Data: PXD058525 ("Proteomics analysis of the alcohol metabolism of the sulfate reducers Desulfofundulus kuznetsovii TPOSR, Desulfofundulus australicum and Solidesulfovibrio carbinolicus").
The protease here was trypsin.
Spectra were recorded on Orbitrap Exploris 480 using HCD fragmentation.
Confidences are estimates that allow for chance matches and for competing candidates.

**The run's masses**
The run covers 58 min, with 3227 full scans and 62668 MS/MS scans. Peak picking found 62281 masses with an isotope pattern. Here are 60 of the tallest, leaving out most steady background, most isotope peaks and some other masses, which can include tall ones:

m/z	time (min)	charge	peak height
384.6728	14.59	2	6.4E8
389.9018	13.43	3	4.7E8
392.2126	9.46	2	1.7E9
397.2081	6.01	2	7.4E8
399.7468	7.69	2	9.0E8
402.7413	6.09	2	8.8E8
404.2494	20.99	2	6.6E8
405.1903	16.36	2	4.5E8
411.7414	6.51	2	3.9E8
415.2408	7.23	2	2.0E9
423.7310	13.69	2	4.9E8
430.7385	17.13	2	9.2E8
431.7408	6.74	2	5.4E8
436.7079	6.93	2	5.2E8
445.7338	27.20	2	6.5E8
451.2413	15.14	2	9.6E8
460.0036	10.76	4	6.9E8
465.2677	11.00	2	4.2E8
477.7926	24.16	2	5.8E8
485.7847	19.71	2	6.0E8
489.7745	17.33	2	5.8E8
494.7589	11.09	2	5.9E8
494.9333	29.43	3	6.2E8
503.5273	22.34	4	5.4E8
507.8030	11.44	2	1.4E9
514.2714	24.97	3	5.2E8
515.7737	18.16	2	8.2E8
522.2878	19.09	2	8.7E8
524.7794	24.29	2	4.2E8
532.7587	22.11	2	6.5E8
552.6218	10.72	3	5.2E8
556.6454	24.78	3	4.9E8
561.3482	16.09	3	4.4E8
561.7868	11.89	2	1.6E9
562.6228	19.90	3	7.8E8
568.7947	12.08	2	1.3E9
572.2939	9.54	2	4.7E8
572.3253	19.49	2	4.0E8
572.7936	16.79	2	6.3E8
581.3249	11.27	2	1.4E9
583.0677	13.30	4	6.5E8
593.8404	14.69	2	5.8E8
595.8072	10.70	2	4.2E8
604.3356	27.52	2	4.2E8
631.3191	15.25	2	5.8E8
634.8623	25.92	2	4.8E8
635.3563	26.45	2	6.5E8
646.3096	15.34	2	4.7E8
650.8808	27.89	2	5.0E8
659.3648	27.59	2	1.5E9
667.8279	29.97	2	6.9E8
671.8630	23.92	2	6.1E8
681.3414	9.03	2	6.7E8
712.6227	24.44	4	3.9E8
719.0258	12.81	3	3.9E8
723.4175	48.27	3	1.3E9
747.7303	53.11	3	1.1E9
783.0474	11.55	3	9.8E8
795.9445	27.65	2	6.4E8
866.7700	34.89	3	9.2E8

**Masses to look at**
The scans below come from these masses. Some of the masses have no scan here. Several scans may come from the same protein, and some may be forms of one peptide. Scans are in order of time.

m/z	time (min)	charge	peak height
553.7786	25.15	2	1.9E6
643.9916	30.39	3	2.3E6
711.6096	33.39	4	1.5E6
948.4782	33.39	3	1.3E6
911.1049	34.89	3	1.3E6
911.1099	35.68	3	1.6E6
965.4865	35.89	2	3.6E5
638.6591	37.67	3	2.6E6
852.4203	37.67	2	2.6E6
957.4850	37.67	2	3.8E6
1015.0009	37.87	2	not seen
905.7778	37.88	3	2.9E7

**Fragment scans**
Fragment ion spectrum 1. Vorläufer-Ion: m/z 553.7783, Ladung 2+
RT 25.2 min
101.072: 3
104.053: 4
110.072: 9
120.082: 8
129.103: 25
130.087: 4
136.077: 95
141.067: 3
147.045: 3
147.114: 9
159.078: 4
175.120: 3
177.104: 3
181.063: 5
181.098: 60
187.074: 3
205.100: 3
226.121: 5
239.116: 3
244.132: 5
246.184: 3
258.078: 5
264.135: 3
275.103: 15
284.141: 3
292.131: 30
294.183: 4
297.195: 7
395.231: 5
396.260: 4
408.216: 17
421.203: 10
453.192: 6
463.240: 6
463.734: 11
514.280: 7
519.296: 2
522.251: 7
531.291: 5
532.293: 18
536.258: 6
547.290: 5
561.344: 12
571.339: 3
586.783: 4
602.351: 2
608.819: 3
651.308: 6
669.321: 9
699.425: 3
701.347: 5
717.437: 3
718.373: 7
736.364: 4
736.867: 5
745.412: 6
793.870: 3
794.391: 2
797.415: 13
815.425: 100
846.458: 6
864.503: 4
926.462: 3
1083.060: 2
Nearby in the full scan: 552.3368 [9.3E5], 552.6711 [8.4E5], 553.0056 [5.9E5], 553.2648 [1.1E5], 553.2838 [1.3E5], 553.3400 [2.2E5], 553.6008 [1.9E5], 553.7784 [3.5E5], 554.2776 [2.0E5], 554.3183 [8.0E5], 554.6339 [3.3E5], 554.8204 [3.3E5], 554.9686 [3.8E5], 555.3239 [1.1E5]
Putative IDs:
#1 YQPWHTFK 0.99
Source protein: Adenylyl-sulfate reductase subunit alpha (aprA, A0A4P6HRV0, Solidesulfovibrio carbinolicus)
Peaks accounted for:
101.072: 3 (immonium Q)
104.053: 4 (?)
110.072: 9 (immonium H)
120.082: 8 (immonium F)
129.103: 25 (y1-H2O)
130.087: 4 (y1-NH3)
136.077: 95 (immonium Y)
141.067: 3 (?)
147.045: 3 (?)
147.114: 9 (y1)
159.078: 4 (?)
175.120: 3 (?)
177.104: 3 (?)
181.063: 5 (?)
181.098: 60 (?)
187.074: 3 (?)
205.100: 3 (?)
226.121: 5 (int(QP))
239.116: 3 (int(HT))
244.132: 5 (?)
246.184: 3 (?)
258.078: 5 (?)
264.135: 3 (a2)
275.103: 15 (b2-NH3)
284.141: 3 (int(PW))
292.131: 30 (b2)
294.183: 4 (y2)
297.195: 7 (?)
395.231: 5 (y3)
396.260: 4 (?)
408.216: 17 (y6++)
421.203: 10 (int(PWH))
453.192: 6 (?)
463.240: 6 (y7-H2O++)
463.734: 11 (y7-NH3++)
514.280: 7 (y4-H2O)
519.296: 2 (?)
522.251: 7 (int(PWHT))
531.291: 5 (?)
532.293: 18 (y4)
536.258: 6 (?)
547.290: 5 (?)
561.344: 12 (?)
571.339: 3 (?)
586.783: 4 (?)
602.351: 2 (?)
608.819: 3 (?)
651.308: 6 (?)
669.321: 9 (int(PWHTF))
699.425: 3 (?)
701.347: 5 (y5-NH3)
717.437: 3 (?)
718.373: 7 (y5)
736.364: 4 (?)
736.867: 5 (?)
745.412: 6 (?)
793.870: 3 (?)
794.391: 2 (?)
797.415: 13 (y6-H2O)
815.425: 100 (y6)
846.458: 6 (?)
864.503: 4 (?)
926.462: 3 (y7-NH3)
1083.060: 2 (?)

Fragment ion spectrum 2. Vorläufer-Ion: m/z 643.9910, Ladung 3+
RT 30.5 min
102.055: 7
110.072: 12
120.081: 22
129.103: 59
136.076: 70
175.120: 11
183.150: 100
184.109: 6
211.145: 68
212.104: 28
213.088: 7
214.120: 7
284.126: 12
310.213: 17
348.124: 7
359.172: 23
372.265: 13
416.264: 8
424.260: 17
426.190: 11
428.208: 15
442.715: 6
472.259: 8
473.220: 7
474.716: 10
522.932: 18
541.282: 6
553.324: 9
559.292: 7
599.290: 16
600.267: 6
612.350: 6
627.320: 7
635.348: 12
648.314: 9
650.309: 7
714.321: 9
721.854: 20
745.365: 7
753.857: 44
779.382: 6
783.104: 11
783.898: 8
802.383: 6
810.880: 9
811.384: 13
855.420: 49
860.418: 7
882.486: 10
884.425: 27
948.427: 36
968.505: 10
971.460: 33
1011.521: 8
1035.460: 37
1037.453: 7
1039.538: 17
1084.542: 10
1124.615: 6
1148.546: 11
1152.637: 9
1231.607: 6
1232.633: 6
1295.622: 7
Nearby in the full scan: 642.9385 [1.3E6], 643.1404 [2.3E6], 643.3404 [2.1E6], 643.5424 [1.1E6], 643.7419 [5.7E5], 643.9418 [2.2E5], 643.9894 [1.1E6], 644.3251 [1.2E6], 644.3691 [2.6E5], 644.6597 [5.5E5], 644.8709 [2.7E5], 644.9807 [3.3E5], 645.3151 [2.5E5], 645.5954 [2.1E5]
Putative IDs:
#1 PIVNPNFISPHNFM(+15.99)MR 0.50
#2 PIVNPNFISPHNFMM(+15.99)R 0.50
The doubt is over which residue is modified.
Source protein: Adenylyl-sulfate reductase subunit alpha (aprA, A0A4P6HRV0, Solidesulfovibrio carbinolicus)
Fragments explained for the leading candidate:
102.055: 7 (?)
110.072: 12 (immonium H)
120.081: 22 (immonium F)
129.103: 59 (?)
136.076: 70 (?)
175.120: 11 (y1)
183.150: 100 (a2)
184.109: 6 (int(NP-CO))
211.145: 68 (b2)
212.104: 28 (int(NP))
213.088: 7 (?)
214.120: 7 (int(VN))
284.126: 12 (?)
310.213: 17 (b3)
348.124: 7 (?)
359.172: 23 (int(PNF))
372.265: 13 (?)
416.264: 8 (?)
424.260: 17 (b4)
426.190: 11 (y6++)
428.208: 15 (?)
442.715: 6 (y7-CH4SO++)
472.259: 8 (int(PNFI))
473.220: 7 (int(NPNF))
474.716: 10 (y7++)
522.932: 18 (?)
541.282: 6 (?)
553.324: 9 (?)
559.292: 7 (int(PNFIS))
599.290: 16 (?)
600.267: 6 (y4)
612.350: 6 (?)
627.320: 7 (?)
635.348: 12 (b6)
648.314: 9 (y10++)
650.309: 7 (y5-CH4SO)
714.321: 9 (y5)
721.854: 20 (?)
745.365: 7 (?)
753.857: 44 (y12++)
779.382: 6 (?)
783.104: 11 (?)
783.898: 8 (?)
802.383: 6 (?)
810.880: 9 (y13++)
811.384: 13 (y13++ isotope)
855.420: 49 (?)
860.418: 7 (y14++)
882.486: 10 (?)
884.425: 27 (y7-CH4SO)
948.427: 36 (y7)
968.505: 10 (?)
971.460: 33 (y8-CH4SO)
1011.521: 8 (?)
1035.460: 37 (y8)
1037.453: 7 (?)
1039.538: 17 (?)
1084.542: 10 (y9-CH4SO)
1124.615: 6 (?)
1148.546: 11 (y9)
1152.637: 9 (?)
1231.607: 6 (y10-CH4SO)
1232.633: 6 (?)
1295.622: 7 (y10)

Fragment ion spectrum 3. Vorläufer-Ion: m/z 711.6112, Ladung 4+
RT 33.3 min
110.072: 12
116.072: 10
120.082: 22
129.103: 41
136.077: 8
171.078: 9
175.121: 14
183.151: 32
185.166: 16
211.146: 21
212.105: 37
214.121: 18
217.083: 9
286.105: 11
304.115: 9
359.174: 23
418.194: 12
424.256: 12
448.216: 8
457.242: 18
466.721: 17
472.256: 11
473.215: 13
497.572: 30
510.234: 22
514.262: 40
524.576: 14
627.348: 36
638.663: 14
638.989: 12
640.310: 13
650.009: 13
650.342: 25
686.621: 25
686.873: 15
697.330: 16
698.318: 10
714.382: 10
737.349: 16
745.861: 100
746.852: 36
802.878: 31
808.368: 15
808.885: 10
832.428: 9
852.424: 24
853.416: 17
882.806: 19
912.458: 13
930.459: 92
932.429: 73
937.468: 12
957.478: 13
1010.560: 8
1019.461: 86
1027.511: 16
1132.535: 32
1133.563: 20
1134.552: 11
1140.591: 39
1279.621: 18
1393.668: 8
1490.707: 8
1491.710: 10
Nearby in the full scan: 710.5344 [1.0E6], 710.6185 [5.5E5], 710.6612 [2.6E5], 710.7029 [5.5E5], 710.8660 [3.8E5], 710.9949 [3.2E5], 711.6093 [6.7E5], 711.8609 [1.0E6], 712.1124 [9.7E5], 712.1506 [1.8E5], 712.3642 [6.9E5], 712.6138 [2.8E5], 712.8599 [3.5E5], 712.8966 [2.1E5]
Putative IDs:
#1 KDNVGISTDPIVNPNFISPHNFMMR 0.99
Source protein: Adenylyl-sulfate reductase subunit alpha (aprA, A0A4P6HRV0, Solidesulfovibrio carbinolicus)
Peaks accounted for:
110.072: 12 (immonium H)
116.072: 10 (?)
120.082: 22 (immonium F)
129.103: 41 (?)
136.077: 8 (?)
171.078: 9 (b3-NH3++)
175.121: 14 (y1)
183.151: 32 (int(PI-CO))
185.166: 16 (?)
211.146: 21 (int(PI))
212.105: 37 (int(NP))
214.121: 18 (int(NV))
217.083: 9 (int(TD))
286.105: 11 (int(STD-H2O))
304.115: 9 (int(STD))
359.174: 23 (int(PNF))
418.194: 12 (y6++)
424.256: 12 (int(PIVN))
448.216: 8 (?)
457.242: 18 (b4)
466.721: 17 (y7++)
472.256: 11 (int(PNFI))
473.215: 13 (int(NPNF))
497.572: 30 (y12+++)
510.234: 22 (y8++)
514.262: 40 (b5)
524.576: 14 (?)
627.348: 36 (b6)
638.663: 14 (y16+++)
638.989: 12 (?)
640.310: 13 (y10++)
650.009: 13 (?)
650.342: 25 (?)
686.621: 25 (?)
686.873: 15 (?)
697.330: 16 (y11++)
698.318: 10 (y5)
714.382: 10 (b7)
737.349: 16 (y12-NH3++)
745.861: 100 (y12++)
746.852: 36 (?)
802.878: 31 (y13++)
808.368: 15 (?)
808.885: 10 (?)
832.428: 9 (?)
852.424: 24 (y14++)
853.416: 17 (?)
882.806: 19 (?)
912.458: 13 (b9-H2O)
930.459: 92 (b9)
932.429: 73 (y7)
937.468: 12 (?)
957.478: 13 (y16++)
1010.560: 8 (?)
1019.461: 86 (y8)
1027.511: 16 (b10)
1132.535: 32 (y9)
1133.563: 20 (?)
1134.552: 11 (?)
1140.591: 39 (b11)
1279.621: 18 (y10)
1393.668: 8 (y11)
1490.707: 8 (y12)
1491.710: 10 (y12 isotope)

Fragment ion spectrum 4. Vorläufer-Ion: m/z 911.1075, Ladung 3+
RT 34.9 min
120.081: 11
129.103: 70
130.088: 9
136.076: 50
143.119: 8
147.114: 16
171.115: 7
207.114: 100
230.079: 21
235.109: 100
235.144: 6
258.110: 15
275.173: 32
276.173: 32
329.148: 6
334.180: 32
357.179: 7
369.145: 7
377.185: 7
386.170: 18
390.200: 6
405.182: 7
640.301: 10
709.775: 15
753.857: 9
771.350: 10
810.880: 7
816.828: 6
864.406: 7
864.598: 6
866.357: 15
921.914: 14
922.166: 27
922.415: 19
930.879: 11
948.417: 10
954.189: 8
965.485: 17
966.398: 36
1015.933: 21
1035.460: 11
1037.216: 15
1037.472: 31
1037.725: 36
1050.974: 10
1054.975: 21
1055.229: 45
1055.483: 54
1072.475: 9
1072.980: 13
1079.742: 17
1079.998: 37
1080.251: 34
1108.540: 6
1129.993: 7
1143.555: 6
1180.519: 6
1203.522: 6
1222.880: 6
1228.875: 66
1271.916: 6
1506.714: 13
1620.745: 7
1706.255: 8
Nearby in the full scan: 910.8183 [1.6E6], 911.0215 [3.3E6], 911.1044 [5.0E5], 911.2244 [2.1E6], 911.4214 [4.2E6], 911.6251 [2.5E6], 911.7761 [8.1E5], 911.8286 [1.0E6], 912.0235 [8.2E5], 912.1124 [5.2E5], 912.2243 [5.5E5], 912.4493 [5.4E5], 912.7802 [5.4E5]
Putative IDs:
#1 DNVGISTDPIVNPNFISPHNFM(+15.99)MR 0.50
#2 DNVGISTDPIVNPNFISPHNFMM(+15.99)R 0.35
The doubt is over which residue is modified.
Source protein: Adenylyl-sulfate reductase subunit alpha (aprA, A0A4P6HRV0, Solidesulfovibrio carbinolicus)
Fragments explained for the leading candidate:
120.081: 11 (immonium F)
129.103: 70 (?)
130.088: 9 (?)
136.076: 50 (?)
143.119: 8 (?)
147.114: 16 (?)
171.115: 7 (?)
207.114: 100 (?)
230.079: 21 (b2)
235.109: 100 (?)
235.144: 6 (?)
258.110: 15 (?)
275.173: 32 (?)
276.173: 32 (?)
329.148: 6 (b3)
334.180: 32 (?)
357.179: 7 (?)
369.145: 7 (b4-NH3)
377.185: 7 (?)
386.170: 18 (b4)
390.200: 6 (?)
405.182: 7 (?)
640.301: 10 (?)
709.775: 15 (?)
753.857: 9 (y12++)
771.350: 10 (?)
810.880: 7 (y13++)
816.828: 6 (?)
864.406: 7 (?)
864.598: 6 (?)
866.357: 15 (?)
921.914: 14 (?)
922.166: 27 (?)
922.415: 19 (?)
930.879: 11 (?)
948.417: 10 (y7)
954.189: 8 (?)
965.485: 17 (y16++)
966.398: 36 (?)
1015.933: 21 (?)
1035.460: 11 (y8)
1037.216: 15 (?)
1037.472: 31 (?)
1037.725: 36 (?)
1050.974: 10 (?)
1054.975: 21 (?)
1055.229: 45 (?)
1055.483: 54 (?)
1072.475: 9 (?)
1072.980: 13 (?)
1079.742: 17 (?)
1079.998: 37 (?)
1080.251: 34 (?)
1108.540: 6 (?)
1129.993: 7 (?)
1143.555: 6 (?)
1180.519: 6 (?)
1203.522: 6 (?)
1222.880: 6 (?)
1228.875: 66 (?)
1271.916: 6 (?)
1506.714: 13 (y12)
1620.745: 7 (y13)
1706.255: 8 (?)

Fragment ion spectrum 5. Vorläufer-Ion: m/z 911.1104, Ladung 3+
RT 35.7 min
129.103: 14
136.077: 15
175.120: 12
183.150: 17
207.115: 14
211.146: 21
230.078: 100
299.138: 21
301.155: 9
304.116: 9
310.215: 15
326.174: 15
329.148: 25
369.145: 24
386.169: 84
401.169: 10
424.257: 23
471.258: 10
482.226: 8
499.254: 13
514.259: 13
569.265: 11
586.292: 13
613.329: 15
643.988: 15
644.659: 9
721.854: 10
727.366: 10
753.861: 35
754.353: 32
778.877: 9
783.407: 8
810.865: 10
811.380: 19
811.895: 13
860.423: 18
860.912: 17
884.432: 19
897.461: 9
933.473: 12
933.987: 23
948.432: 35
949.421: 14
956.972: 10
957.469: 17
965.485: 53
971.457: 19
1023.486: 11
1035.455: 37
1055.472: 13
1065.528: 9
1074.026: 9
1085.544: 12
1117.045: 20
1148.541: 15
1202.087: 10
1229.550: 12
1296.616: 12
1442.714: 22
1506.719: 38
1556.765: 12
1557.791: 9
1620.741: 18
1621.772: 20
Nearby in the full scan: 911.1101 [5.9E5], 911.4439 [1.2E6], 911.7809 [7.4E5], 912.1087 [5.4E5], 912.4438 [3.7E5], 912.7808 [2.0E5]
Putative IDs:
#1 DNVGISTDPIVNPNFISPHNFM(+15.99)MR 0.55
#2 DNVGISTDPIVNPNFISPHNFMM(+15.99)R 0.45
The doubt is over which residue is modified.
Source protein: Adenylyl-sulfate reductase subunit alpha (aprA, A0A4P6HRV0, Solidesulfovibrio carbinolicus)
Fragments explained for the leading candidate:
129.103: 14 (?)
136.077: 15 (?)
175.120: 12 (y1)
183.150: 17 (int(PI-CO))
207.115: 14 (?)
211.146: 21 (int(PI))
230.078: 100 (b2)
299.138: 21 (?)
301.155: 9 (a3)
304.116: 9 (int(STD))
310.215: 15 (int(PIV))
326.174: 15 (int(DPI))
329.148: 25 (b3)
369.145: 24 (b4-NH3)
386.169: 84 (b4)
401.169: 10 (int(STDP))
424.257: 23 (int(PIVN))
471.258: 10 (a5)
482.226: 8 (b5-NH3)
499.254: 13 (b5)
514.259: 13 (?)
569.265: 11 (b6-NH3)
586.292: 13 (b6)
613.329: 15 (?)
643.988: 15 (?)
644.659: 9 (?)
721.854: 10 (y12-CH4SO++)
727.366: 10 (?)
753.861: 35 (y12++)
754.353: 32 (?)
778.877: 9 (?)
783.407: 8 (?)
810.865: 10 (?)
811.380: 19 (?)
811.895: 13 (?)
860.423: 18 (y14++)
860.912: 17 (?)
884.432: 19 (?)
897.461: 9 (?)
933.473: 12 (?)
933.987: 23 (?)
948.432: 35 (y7)
949.421: 14 (?)
956.972: 10 (y16-NH3++)
957.469: 17 (y16-NH3++ isotope)
965.485: 53 (y16++)
971.457: 19 (y8-CH4SO)
1023.486: 11 (?)
1035.455: 37 (y8)
1055.472: 13 (?)
1065.528: 9 (?)
1074.026: 9 (?)
1085.544: 12 (?)
1117.045: 20 (y19++)
1148.541: 15 (y9)
1202.087: 10 (y21++)
1229.550: 12 (?)
1296.616: 12 (?)
1442.714: 22 (y12-CH4SO)
1506.719: 38 (y12)
1556.765: 12 (?)
1557.791: 9 (?)
1620.741: 18 (y13)
1621.772: 20 (?)

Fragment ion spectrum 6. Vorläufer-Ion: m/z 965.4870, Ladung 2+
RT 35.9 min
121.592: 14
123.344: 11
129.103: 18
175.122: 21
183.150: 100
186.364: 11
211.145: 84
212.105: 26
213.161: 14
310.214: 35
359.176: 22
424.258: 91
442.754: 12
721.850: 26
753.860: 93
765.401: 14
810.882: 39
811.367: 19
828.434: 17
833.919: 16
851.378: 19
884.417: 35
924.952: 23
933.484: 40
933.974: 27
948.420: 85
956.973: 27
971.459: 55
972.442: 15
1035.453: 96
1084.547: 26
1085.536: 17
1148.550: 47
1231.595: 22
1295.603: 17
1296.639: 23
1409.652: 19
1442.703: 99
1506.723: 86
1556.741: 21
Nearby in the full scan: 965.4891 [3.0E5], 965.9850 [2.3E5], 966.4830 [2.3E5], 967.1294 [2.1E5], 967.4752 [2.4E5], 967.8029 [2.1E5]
Putative IDs:
#1 PIVNPNFISPHNFM(+15.99)MR 0.50
#2 PIVNPNFISPHNFMM(+15.99)R 0.40
#3 PIVNPNFISPH(+15.99)NFMMR 0.10
The doubt is over which residue is modified.
Source protein: Adenylyl-sulfate reductase subunit alpha (aprA, A0A4P6HRV0, Solidesulfovibrio carbinolicus)
Fragments explained for the leading candidate:
121.592: 14 (?)
123.344: 11 (?)
129.103: 18 (?)
175.122: 21 (y1)
183.150: 100 (a2)
186.364: 11 (?)
211.145: 84 (b2)
212.105: 26 (int(NP))
213.161: 14 (int(IV))
310.214: 35 (b3)
359.176: 22 (int(PNF))
424.258: 91 (b4)
442.754: 12 (?)
721.850: 26 (?)
753.860: 93 (y12++)
765.401: 14 (b7-NH3)
810.882: 39 (y13++)
811.367: 19 (?)
828.434: 17 (?)
833.919: 16 (?)
851.378: 19 (y6)
884.417: 35 (?)
924.952: 23 (?)
933.484: 40 (precursor-CH4SO++)
933.974: 27 (?)
948.420: 85 (y7)
956.973: 27 (precursor-NH3++)
971.459: 55 (y8-CH4SO)
972.442: 15 (?)
1035.453: 96 (y8)
1084.547: 26 (y9-CH4SO)
1085.536: 17 (?)
1148.550: 47 (y9)
1231.595: 22 (?)
1295.603: 17 (y10)
1296.639: 23 (?)
1409.652: 19 (y11)
1442.703: 99 (y12-CH4SO)
1506.723: 86 (y12)
1556.741: 21 (?)

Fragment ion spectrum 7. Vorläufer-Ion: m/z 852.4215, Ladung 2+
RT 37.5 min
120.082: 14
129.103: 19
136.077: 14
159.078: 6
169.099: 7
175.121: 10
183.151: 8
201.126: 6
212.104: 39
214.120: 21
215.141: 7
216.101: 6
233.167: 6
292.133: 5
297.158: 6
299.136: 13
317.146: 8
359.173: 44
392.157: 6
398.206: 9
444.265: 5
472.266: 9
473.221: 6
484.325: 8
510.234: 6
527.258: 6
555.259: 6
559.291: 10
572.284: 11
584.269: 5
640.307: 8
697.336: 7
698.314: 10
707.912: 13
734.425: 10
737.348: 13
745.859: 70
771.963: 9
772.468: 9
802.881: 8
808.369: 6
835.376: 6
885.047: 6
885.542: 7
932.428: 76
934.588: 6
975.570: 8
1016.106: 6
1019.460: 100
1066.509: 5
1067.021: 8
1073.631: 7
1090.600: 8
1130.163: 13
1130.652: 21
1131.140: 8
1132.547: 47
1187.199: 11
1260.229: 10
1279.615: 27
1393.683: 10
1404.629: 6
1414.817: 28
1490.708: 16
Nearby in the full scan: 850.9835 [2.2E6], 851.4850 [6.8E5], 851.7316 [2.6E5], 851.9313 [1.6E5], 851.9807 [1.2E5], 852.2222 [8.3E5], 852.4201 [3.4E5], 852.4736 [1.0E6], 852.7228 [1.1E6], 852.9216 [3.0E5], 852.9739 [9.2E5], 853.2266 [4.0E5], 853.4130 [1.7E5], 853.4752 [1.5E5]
Compared with scan 3, this peptide measures about 1139.59 Da lighter. Shared peaks include scan 3's y8++, y9, y10, y10++, y11++, y12, y12++ and y13++.
Putative IDs:
#1 VNPNFISPHNFMMR 0.99
Source protein: Adenylyl-sulfate reductase subunit alpha (aprA, A0A4P6HRV0, Solidesulfovibrio carbinolicus)
Peaks accounted for:
120.082: 14 (immonium F)
129.103: 19 (?)
136.077: 14 (?)
159.078: 6 (?)
169.099: 7 (?)
175.121: 10 (y1)
183.151: 8 (?)
201.126: 6 (int(IS))
212.104: 39 (int(NP))
214.120: 21 (b2)
215.141: 7 (?)
216.101: 6 (?)
233.167: 6 (?)
292.133: 5 (?)
297.158: 6 (?)
299.136: 13 (?)
317.146: 8 (?)
359.173: 44 (int(PNF))
392.157: 6 (?)
398.206: 9 (?)
444.265: 5 (?)
472.266: 9 (?)
473.221: 6 (?)
484.325: 8 (?)
510.234: 6 (y8++)
527.258: 6 (?)
555.259: 6 (b5-NH3)
559.291: 10 (int(PNFIS))
572.284: 11 (b5)
584.269: 5 (y4)
640.307: 8 (y10++)
697.336: 7 (y11++)
698.314: 10 (y5)
707.912: 13 (?)
734.425: 10 (?)
737.348: 13 (y12-NH3++)
745.859: 70 (y12++)
771.963: 9 (?)
772.468: 9 (?)
802.881: 8 (y13++)
808.369: 6 (?)
835.376: 6 (y6)
885.047: 6 (?)
885.542: 7 (?)
932.428: 76 (y7)
934.588: 6 (?)
975.570: 8 (?)
1016.106: 6 (?)
1019.460: 100 (y8)
1066.509: 5 (?)
1067.021: 8 (?)
1073.631: 7 (?)
1090.600: 8 (?)
1130.163: 13 (?)
1130.652: 21 (?)
1131.140: 8 (?)
1132.547: 47 (y9)
1187.199: 11 (?)
1260.229: 10 (?)
1279.615: 27 (y10)
1393.683: 10 (?)
1404.629: 6 (?)
1414.817: 28 (?)
1490.708: 16 (y12)

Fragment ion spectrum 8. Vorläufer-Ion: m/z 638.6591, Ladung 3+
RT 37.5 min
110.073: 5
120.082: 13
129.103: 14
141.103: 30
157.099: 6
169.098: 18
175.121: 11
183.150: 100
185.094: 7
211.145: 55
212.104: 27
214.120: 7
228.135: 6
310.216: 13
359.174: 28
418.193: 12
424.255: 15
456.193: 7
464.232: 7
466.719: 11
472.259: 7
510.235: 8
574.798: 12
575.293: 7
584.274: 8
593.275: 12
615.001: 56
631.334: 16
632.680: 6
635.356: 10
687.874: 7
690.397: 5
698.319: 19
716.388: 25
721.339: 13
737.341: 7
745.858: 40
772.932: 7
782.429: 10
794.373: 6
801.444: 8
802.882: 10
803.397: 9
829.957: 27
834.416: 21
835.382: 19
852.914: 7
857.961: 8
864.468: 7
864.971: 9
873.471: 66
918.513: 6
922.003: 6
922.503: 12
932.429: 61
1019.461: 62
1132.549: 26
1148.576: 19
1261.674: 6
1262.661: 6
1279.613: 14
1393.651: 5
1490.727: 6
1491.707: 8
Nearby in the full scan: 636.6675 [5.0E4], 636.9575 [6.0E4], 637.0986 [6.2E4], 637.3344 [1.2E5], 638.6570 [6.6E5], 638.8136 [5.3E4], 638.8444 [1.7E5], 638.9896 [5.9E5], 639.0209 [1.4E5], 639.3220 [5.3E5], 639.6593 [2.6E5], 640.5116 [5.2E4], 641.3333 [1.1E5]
Relative to scan 7, this peptide measures about 210.13 Da heavier. The two peak together, so the shorter may have broken off the longer in the ion source. The peaks in common include scan 7's y7, y8, y8++, y9, y10, y12, y12++ and y13++. Moved by the same mass: scan 7's b2 to 424.255 (b4 here), b5 to 782.429 (b7 here).
Putative IDs:
#1 PIVNPNFISPHNFMMR 0.99
Source protein: Adenylyl-sulfate reductase subunit alpha (aprA, A0A4P6HRV0, Solidesulfovibrio carbinolicus)
Peaks accounted for:
110.073: 5 (immonium H)
120.082: 13 (immonium F)
129.103: 14 (?)
141.103: 30 (?)
157.099: 6 (int(SP-CO))
169.098: 18 (?)
175.121: 11 (y1)
183.150: 100 (a2)
185.094: 7 (int(SP))
211.145: 55 (b2)
212.104: 27 (int(NP))
214.120: 7 (int(VN))
228.135: 6 (?)
310.216: 13 (b3)
359.174: 28 (int(PNF))
418.193: 12 (y6++)
424.255: 15 (b4)
456.193: 7 (?)
464.232: 7 (?)
466.719: 11 (y7++)
472.259: 7 (int(PNFI))
510.235: 8 (y8++)
574.798: 12 (?)
575.293: 7 (?)
584.274: 8 (y4)
593.275: 12 (?)
615.001: 56 (?)
631.334: 16 (?)
632.680: 6 (?)
635.356: 10 (b6)
687.874: 7 (?)
690.397: 5 (?)
698.319: 19 (y5)
716.388: 25 (?)
721.339: 13 (?)
737.341: 7 (y12-NH3++)
745.858: 40 (y12++)
772.932: 7 (?)
782.429: 10 (b7)
794.373: 6 (y13-NH3++)
801.444: 8 (?)
802.882: 10 (y13++)
803.397: 9 (?)
829.957: 27 (?)
834.416: 21 (?)
835.382: 19 (y6)
852.914: 7 (?)
857.961: 8 (?)
864.468: 7 (?)
864.971: 9 (?)
873.471: 66 (?)
918.513: 6 (?)
922.003: 6 (?)
922.503: 12 (?)
932.429: 61 (y7)
1019.461: 62 (y8)
1132.549: 26 (y9)
1148.576: 19 (?)
1261.674: 6 (?)
1262.661: 6 (?)
1279.613: 14 (y10)
1393.651: 5 (y11)
1490.727: 6 (y12)
1491.707: 8 (?)

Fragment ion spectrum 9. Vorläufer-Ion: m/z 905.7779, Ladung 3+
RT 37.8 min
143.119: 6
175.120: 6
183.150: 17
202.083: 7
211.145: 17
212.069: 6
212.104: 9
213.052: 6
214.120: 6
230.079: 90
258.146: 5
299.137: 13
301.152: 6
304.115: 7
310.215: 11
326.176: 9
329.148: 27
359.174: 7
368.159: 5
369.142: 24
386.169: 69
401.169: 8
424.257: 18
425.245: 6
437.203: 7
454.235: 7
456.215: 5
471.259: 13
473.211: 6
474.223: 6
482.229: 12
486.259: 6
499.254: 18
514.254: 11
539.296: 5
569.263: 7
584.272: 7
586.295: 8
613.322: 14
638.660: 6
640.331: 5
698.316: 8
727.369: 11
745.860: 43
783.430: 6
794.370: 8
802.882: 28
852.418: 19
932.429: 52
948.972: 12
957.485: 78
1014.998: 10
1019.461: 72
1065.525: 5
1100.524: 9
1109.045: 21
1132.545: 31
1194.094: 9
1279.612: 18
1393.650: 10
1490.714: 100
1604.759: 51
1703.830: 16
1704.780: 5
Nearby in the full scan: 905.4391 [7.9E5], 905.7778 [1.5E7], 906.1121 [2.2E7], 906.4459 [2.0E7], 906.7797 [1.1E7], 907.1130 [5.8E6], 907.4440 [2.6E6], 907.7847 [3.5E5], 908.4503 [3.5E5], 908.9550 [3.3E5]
Against scan 3, the neutral mass is about 128.10 Da lighter. The peaks in common include that scan's y9, y10, y11, y12, y12++, y13++, y14++ and y16++. Shifted by that mass: that scan's b4 to 329.148 (b3 here), b5 to 386.169 (b4 here), b6 to 499.254 (b5 here).
Putative IDs:
#1 DNVGISTDPIVNPNFISPHNFMMR 0.99
Source protein: Adenylyl-sulfate reductase subunit alpha (aprA, A0A4P6HRV0, Solidesulfovibrio carbinolicus)
Peaks accounted for:
143.119: 6 (?)
175.120: 6 (y1)
183.150: 17 (int(PI-CO))
202.083: 7 (a2)
211.145: 17 (int(PI))
212.069: 6 (b2-H2O)
212.104: 9 (int(NP))
213.052: 6 (b2-NH3)
214.120: 6 (int(NV))
230.079: 90 (b2)
258.146: 5 (int(GIS))
299.137: 13 (?)
301.152: 6 (a3)
304.115: 7 (int(STD))
310.215: 11 (int(PIV))
326.176: 9 (int(DPI))
329.148: 27 (b3)
359.174: 7 (int(PNF))
368.159: 5 (b4-H2O)
369.142: 24 (b4-NH3)
386.169: 69 (b4)
401.169: 8 (int(STDP))
424.257: 18 (int(PIVN))
425.245: 6 (int(DPIV))
437.203: 7 (y3)
454.235: 7 (?)
456.215: 5 (?)
471.259: 13 (a5)
473.211: 6 (?)
474.223: 6 (?)
482.229: 12 (b5-NH3)
486.259: 6 (?)
499.254: 18 (b5)
514.254: 11 (?)
539.296: 5 (?)
569.263: 7 (b6-NH3)
584.272: 7 (y4)
586.295: 8 (?)
613.322: 14 (?)
638.660: 6 (?)
640.331: 5 (?)
698.316: 8 (y5)
727.369: 11 (?)
745.860: 43 (y12++)
783.430: 6 (?)
794.370: 8 (y13-NH3++)
802.882: 28 (y13++)
852.418: 19 (y14++)
932.429: 52 (y7)
948.972: 12 (y16-NH3++)
957.485: 78 (y16++)
1014.998: 10 (y17++)
1019.461: 72 (y8)
1065.525: 5 (y18++)
1100.524: 9 (y19-NH3++)
1109.045: 21 (y19++)
1132.545: 31 (y9)
1194.094: 9 (y21++)
1279.612: 18 (y10)
1393.650: 10 (y11)
1490.714: 100 (y12)
1604.759: 51 (y13)
1703.830: 16 (y14)
1704.780: 5 (?)

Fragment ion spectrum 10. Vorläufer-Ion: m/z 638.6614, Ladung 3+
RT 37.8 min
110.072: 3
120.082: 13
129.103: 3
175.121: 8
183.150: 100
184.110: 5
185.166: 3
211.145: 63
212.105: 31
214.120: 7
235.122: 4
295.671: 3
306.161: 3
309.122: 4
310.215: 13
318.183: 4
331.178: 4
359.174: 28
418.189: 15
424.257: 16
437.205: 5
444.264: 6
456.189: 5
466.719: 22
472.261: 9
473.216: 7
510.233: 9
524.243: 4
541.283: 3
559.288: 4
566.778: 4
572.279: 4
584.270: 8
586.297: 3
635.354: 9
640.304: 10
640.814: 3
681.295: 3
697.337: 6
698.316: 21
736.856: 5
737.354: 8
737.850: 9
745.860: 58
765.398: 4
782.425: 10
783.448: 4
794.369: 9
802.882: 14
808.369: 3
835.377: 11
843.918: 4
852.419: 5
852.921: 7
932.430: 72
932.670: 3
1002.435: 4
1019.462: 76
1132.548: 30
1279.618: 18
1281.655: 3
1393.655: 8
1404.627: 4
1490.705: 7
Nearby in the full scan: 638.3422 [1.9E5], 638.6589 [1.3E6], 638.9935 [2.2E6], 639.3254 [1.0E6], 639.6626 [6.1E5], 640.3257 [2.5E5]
Same precursor as scan 8 and at about the same time. Recurring here: scan 8's y8, y8++, y9, y10, y11, y12, y12++ and y13++.
Putative IDs:
#1 PIVNPNFISPHNFMMR 0.99
Source protein: Adenylyl-sulfate reductase subunit alpha (aprA, A0A4P6HRV0, Solidesulfovibrio carbinolicus)
Peaks accounted for:
110.072: 3 (immonium H)
120.082: 13 (immonium F)
129.103: 3 (?)
175.121: 8 (y1)
183.150: 100 (a2)
184.110: 5 (int(NP-CO))
185.166: 3 (?)
211.145: 63 (b2)
212.105: 31 (int(NP))
214.120: 7 (int(VN))
235.122: 4 (int(PH))
295.671: 3 (?)
306.161: 3 (y2)
309.122: 4 (?)
310.215: 13 (b3)
318.183: 4 (?)
331.178: 4 (?)
359.174: 28 (int(PNF))
418.189: 15 (y6++)
424.257: 16 (b4)
437.205: 5 (y3)
444.264: 6 (?)
456.189: 5 (?)
466.719: 22 (y7++)
472.261: 9 (int(PNFI))
473.216: 7 (int(NPNF))
510.233: 9 (y8++)
524.243: 4 (?)
541.283: 3 (?)
559.288: 4 (int(PNFIS))
566.778: 4 (y9++)
572.279: 4 (?)
584.270: 8 (y4)
586.297: 3 (?)
635.354: 9 (b6)
640.304: 10 (y10++)
640.814: 3 (?)
681.295: 3 (y5-NH3)
697.337: 6 (y11++)
698.316: 21 (y5)
736.856: 5 (y12-H2O++)
737.354: 8 (y12-NH3++)
737.850: 9 (y12-NH3++ isotope)
745.860: 58 (y12++)
765.398: 4 (b7-NH3)
782.425: 10 (b7)
783.448: 4 (?)
794.369: 9 (y13-NH3++)
802.882: 14 (y13++)
808.369: 3 (?)
835.377: 11 (y6)
843.918: 4 (?)
852.419: 5 (y14++)
852.921: 7 (y14++ isotope)
932.430: 72 (y7)
932.670: 3 (?)
1002.435: 4 (y8-NH3)
1019.462: 76 (y8)
1132.548: 30 (y9)
1279.618: 18 (y10)
1281.655: 3 (?)
1393.655: 8 (y11)
1404.627: 4 (?)
1490.705: 7 (y12)

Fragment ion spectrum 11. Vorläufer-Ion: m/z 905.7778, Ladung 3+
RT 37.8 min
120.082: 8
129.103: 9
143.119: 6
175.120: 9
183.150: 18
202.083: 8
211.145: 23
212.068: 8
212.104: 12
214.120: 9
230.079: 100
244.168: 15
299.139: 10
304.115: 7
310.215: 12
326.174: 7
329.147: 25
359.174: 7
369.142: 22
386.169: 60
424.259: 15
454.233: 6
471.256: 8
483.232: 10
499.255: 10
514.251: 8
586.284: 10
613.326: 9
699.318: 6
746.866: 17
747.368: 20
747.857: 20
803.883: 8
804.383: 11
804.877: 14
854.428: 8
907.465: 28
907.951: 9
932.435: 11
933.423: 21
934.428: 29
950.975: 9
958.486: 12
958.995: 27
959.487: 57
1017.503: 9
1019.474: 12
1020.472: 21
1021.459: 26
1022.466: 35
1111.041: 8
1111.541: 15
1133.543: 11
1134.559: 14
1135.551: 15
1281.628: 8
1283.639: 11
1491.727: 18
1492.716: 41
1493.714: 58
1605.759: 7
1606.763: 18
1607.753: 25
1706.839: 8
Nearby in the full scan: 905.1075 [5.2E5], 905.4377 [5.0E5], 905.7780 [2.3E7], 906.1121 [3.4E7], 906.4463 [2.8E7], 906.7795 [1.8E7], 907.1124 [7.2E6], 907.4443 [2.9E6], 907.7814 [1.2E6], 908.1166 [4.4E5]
The same precursor as scan 9 and at about the same time. The peaks in common include scan 9's b2, b3, b4, b5, y1, y7 and y8.
Putative IDs:
#1 DNVGISTDPIVNPNFISPHNFMMR 0.90
Source protein: Adenylyl-sulfate reductase subunit alpha (aprA, A0A4P6HRV0, Solidesulfovibrio carbinolicus)
Peaks accounted for:
120.082: 8 (immonium F)
129.103: 9 (?)
143.119: 6 (?)
175.120: 9 (y1)
183.150: 18 (?)
202.083: 8 (a2)
211.145: 23 (?)
212.068: 8 (b2-H2O)
212.104: 12 (?)
214.120: 9 (?)
230.079: 100 (b2)
244.168: 15 (?)
299.139: 10 (?)
304.115: 7 (int(STD))
310.215: 12 (int(PIV))
326.174: 7 (int(DPI))
329.147: 25 (b3)
359.174: 7 (int(PNF))
369.142: 22 (b4-NH3)
386.169: 60 (b4)
424.259: 15 (int(PIVN))
454.233: 6 (?)
471.256: 8 (a5)
483.232: 10 (?)
499.255: 10 (b5)
514.251: 8 (?)
586.284: 10 (b6)
613.326: 9 (?)
699.318: 6 (?)
746.866: 17 (?)
747.368: 20 (?)
747.857: 20 (?)
803.883: 8 (?)
804.383: 11 (?)
804.877: 14 (?)
854.428: 8 (?)
907.465: 28 (?)
907.951: 9 (?)
932.435: 11 (y7)
933.423: 21 (?)
934.428: 29 (?)
950.975: 9 (?)
958.486: 12 (?)
958.995: 27 (?)
959.487: 57 (?)
1017.503: 9 (?)
1019.474: 12 (y8)
1020.472: 21 (?)
1021.459: 26 (?)
1022.466: 35 (?)
1111.041: 8 (?)
1111.541: 15 (?)
1133.543: 11 (?)
1134.559: 14 (?)
1135.551: 15 (?)
1281.628: 8 (?)
1283.639: 11 (?)
1491.727: 18 (?)
1492.716: 41 (?)
1493.714: 58 (?)
1605.759: 7 (?)
1606.763: 18 (?)
1607.753: 25 (?)
1706.839: 8 (?)

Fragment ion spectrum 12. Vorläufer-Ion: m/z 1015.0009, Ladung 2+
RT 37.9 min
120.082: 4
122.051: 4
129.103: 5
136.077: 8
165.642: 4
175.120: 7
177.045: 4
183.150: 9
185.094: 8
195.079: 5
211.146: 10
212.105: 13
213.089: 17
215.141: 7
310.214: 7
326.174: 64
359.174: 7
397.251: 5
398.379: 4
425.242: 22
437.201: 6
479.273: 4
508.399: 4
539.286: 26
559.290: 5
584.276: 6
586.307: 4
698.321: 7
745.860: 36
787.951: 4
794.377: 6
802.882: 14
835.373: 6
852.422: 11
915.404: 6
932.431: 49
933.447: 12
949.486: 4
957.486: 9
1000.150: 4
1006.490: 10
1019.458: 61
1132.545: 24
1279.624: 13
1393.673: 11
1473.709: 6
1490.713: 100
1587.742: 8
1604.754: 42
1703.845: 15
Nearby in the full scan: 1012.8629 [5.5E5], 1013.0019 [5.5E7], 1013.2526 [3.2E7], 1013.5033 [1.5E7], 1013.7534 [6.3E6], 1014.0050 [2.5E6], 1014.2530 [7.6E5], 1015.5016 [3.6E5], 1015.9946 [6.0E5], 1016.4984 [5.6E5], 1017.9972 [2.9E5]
Compared with scan 10, this peptide measures about 115.02 Da heavier. The peaks in common include that scan's y8, y9, y10, y11, y12, y12++, y13++ and y14++. Moved by the same mass: scan 10's b2 to 326.174 (b3 here), b3 to 425.242 (b4 here), b4 to 539.286 (b5 here).
Putative IDs:
#1 DPIVNPNFISPHNFMMR 0.99
Source protein: Adenylyl-sulfate reductase subunit alpha (aprA, A0A4P6HRV0, Solidesulfovibrio carbinolicus)
Peaks accounted for:
120.082: 4 (immonium F)
122.051: 4 (?)
129.103: 5 (?)
136.077: 8 (?)
165.642: 4 (?)
175.120: 7 (y1)
177.045: 4 (?)
183.150: 9 (int(PI-CO))
185.094: 8 (a2)
195.079: 5 (b2-H2O)
211.146: 10 (int(PI))
212.105: 13 (int(NP))
213.089: 17 (b2)
215.141: 7 (?)
310.214: 7 (int(PIV))
326.174: 64 (b3)
359.174: 7 (int(PNF))
397.251: 5 (?)
398.379: 4 (?)
425.242: 22 (b4)
437.201: 6 (y3)
479.273: 4 (?)
508.399: 4 (?)
539.286: 26 (b5)
559.290: 5 (int(PNFIS))
584.276: 6 (y4)
586.307: 4 (?)
698.321: 7 (y5)
745.860: 36 (y12++)
787.951: 4 (?)
794.377: 6 (y13-NH3++)
802.882: 14 (y13++)
835.373: 6 (y6)
852.422: 11 (y14++)
915.404: 6 (y7-NH3)
932.431: 49 (y7)
933.447: 12 (?)
949.486: 4 (?)
957.486: 9 (y16++)
1000.150: 4 (?)
1006.490: 10 (precursor-NH3++)
1019.458: 61 (y8)
1132.545: 24 (y9)
1279.624: 13 (y10)
1393.673: 11 (y11)
1473.709: 6 (?)
1490.713: 100 (y12)
1587.742: 8 (y13-NH3)
1604.754: 42 (y13)
1703.845: 15 (y14)

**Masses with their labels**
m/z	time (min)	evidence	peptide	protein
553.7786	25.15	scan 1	YQPWHTFK	aprA
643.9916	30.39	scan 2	PIVNPNFISPHNFM(+15.99)MR (site uncertain)	aprA
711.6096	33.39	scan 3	KDNVGISTDPIVNPNFISPHNFMMR	aprA
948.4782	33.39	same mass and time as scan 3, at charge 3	KDNVGISTDPIVNPNFISPHNFMMR	aprA
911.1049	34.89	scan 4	DNVGISTDPIVNPNFISPHNFM(+15.99)MR (site uncertain)	aprA
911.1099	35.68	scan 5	DNVGISTDPIVNPNFISPHNFM(+15.99)MR (site uncertain)	aprA
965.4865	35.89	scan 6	PIVNPNFISPHNFM(+15.99)MR (site uncertain)	aprA
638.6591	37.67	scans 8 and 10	PIVNPNFISPHNFMMR	aprA
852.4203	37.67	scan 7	VNPNFISPHNFMMR	aprA
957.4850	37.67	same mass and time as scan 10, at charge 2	PIVNPNFISPHNFMMR	aprA
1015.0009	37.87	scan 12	DPIVNPNFISPHNFMMR	aprA
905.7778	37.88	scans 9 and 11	DNVGISTDPIVNPNFISPHNFMMR	aprA

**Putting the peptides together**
- Scans 1, 2, 3, 4, 5, 6, 7, 8, 9, 10, 11 and 12: 6 peptides of Adenylyl-sulfate reductase subunit alpha (aprA, A0A4P6HRV0, Solidesulfovibrio carbinolicus). These scans cover residues 512-543 of its 666 residues.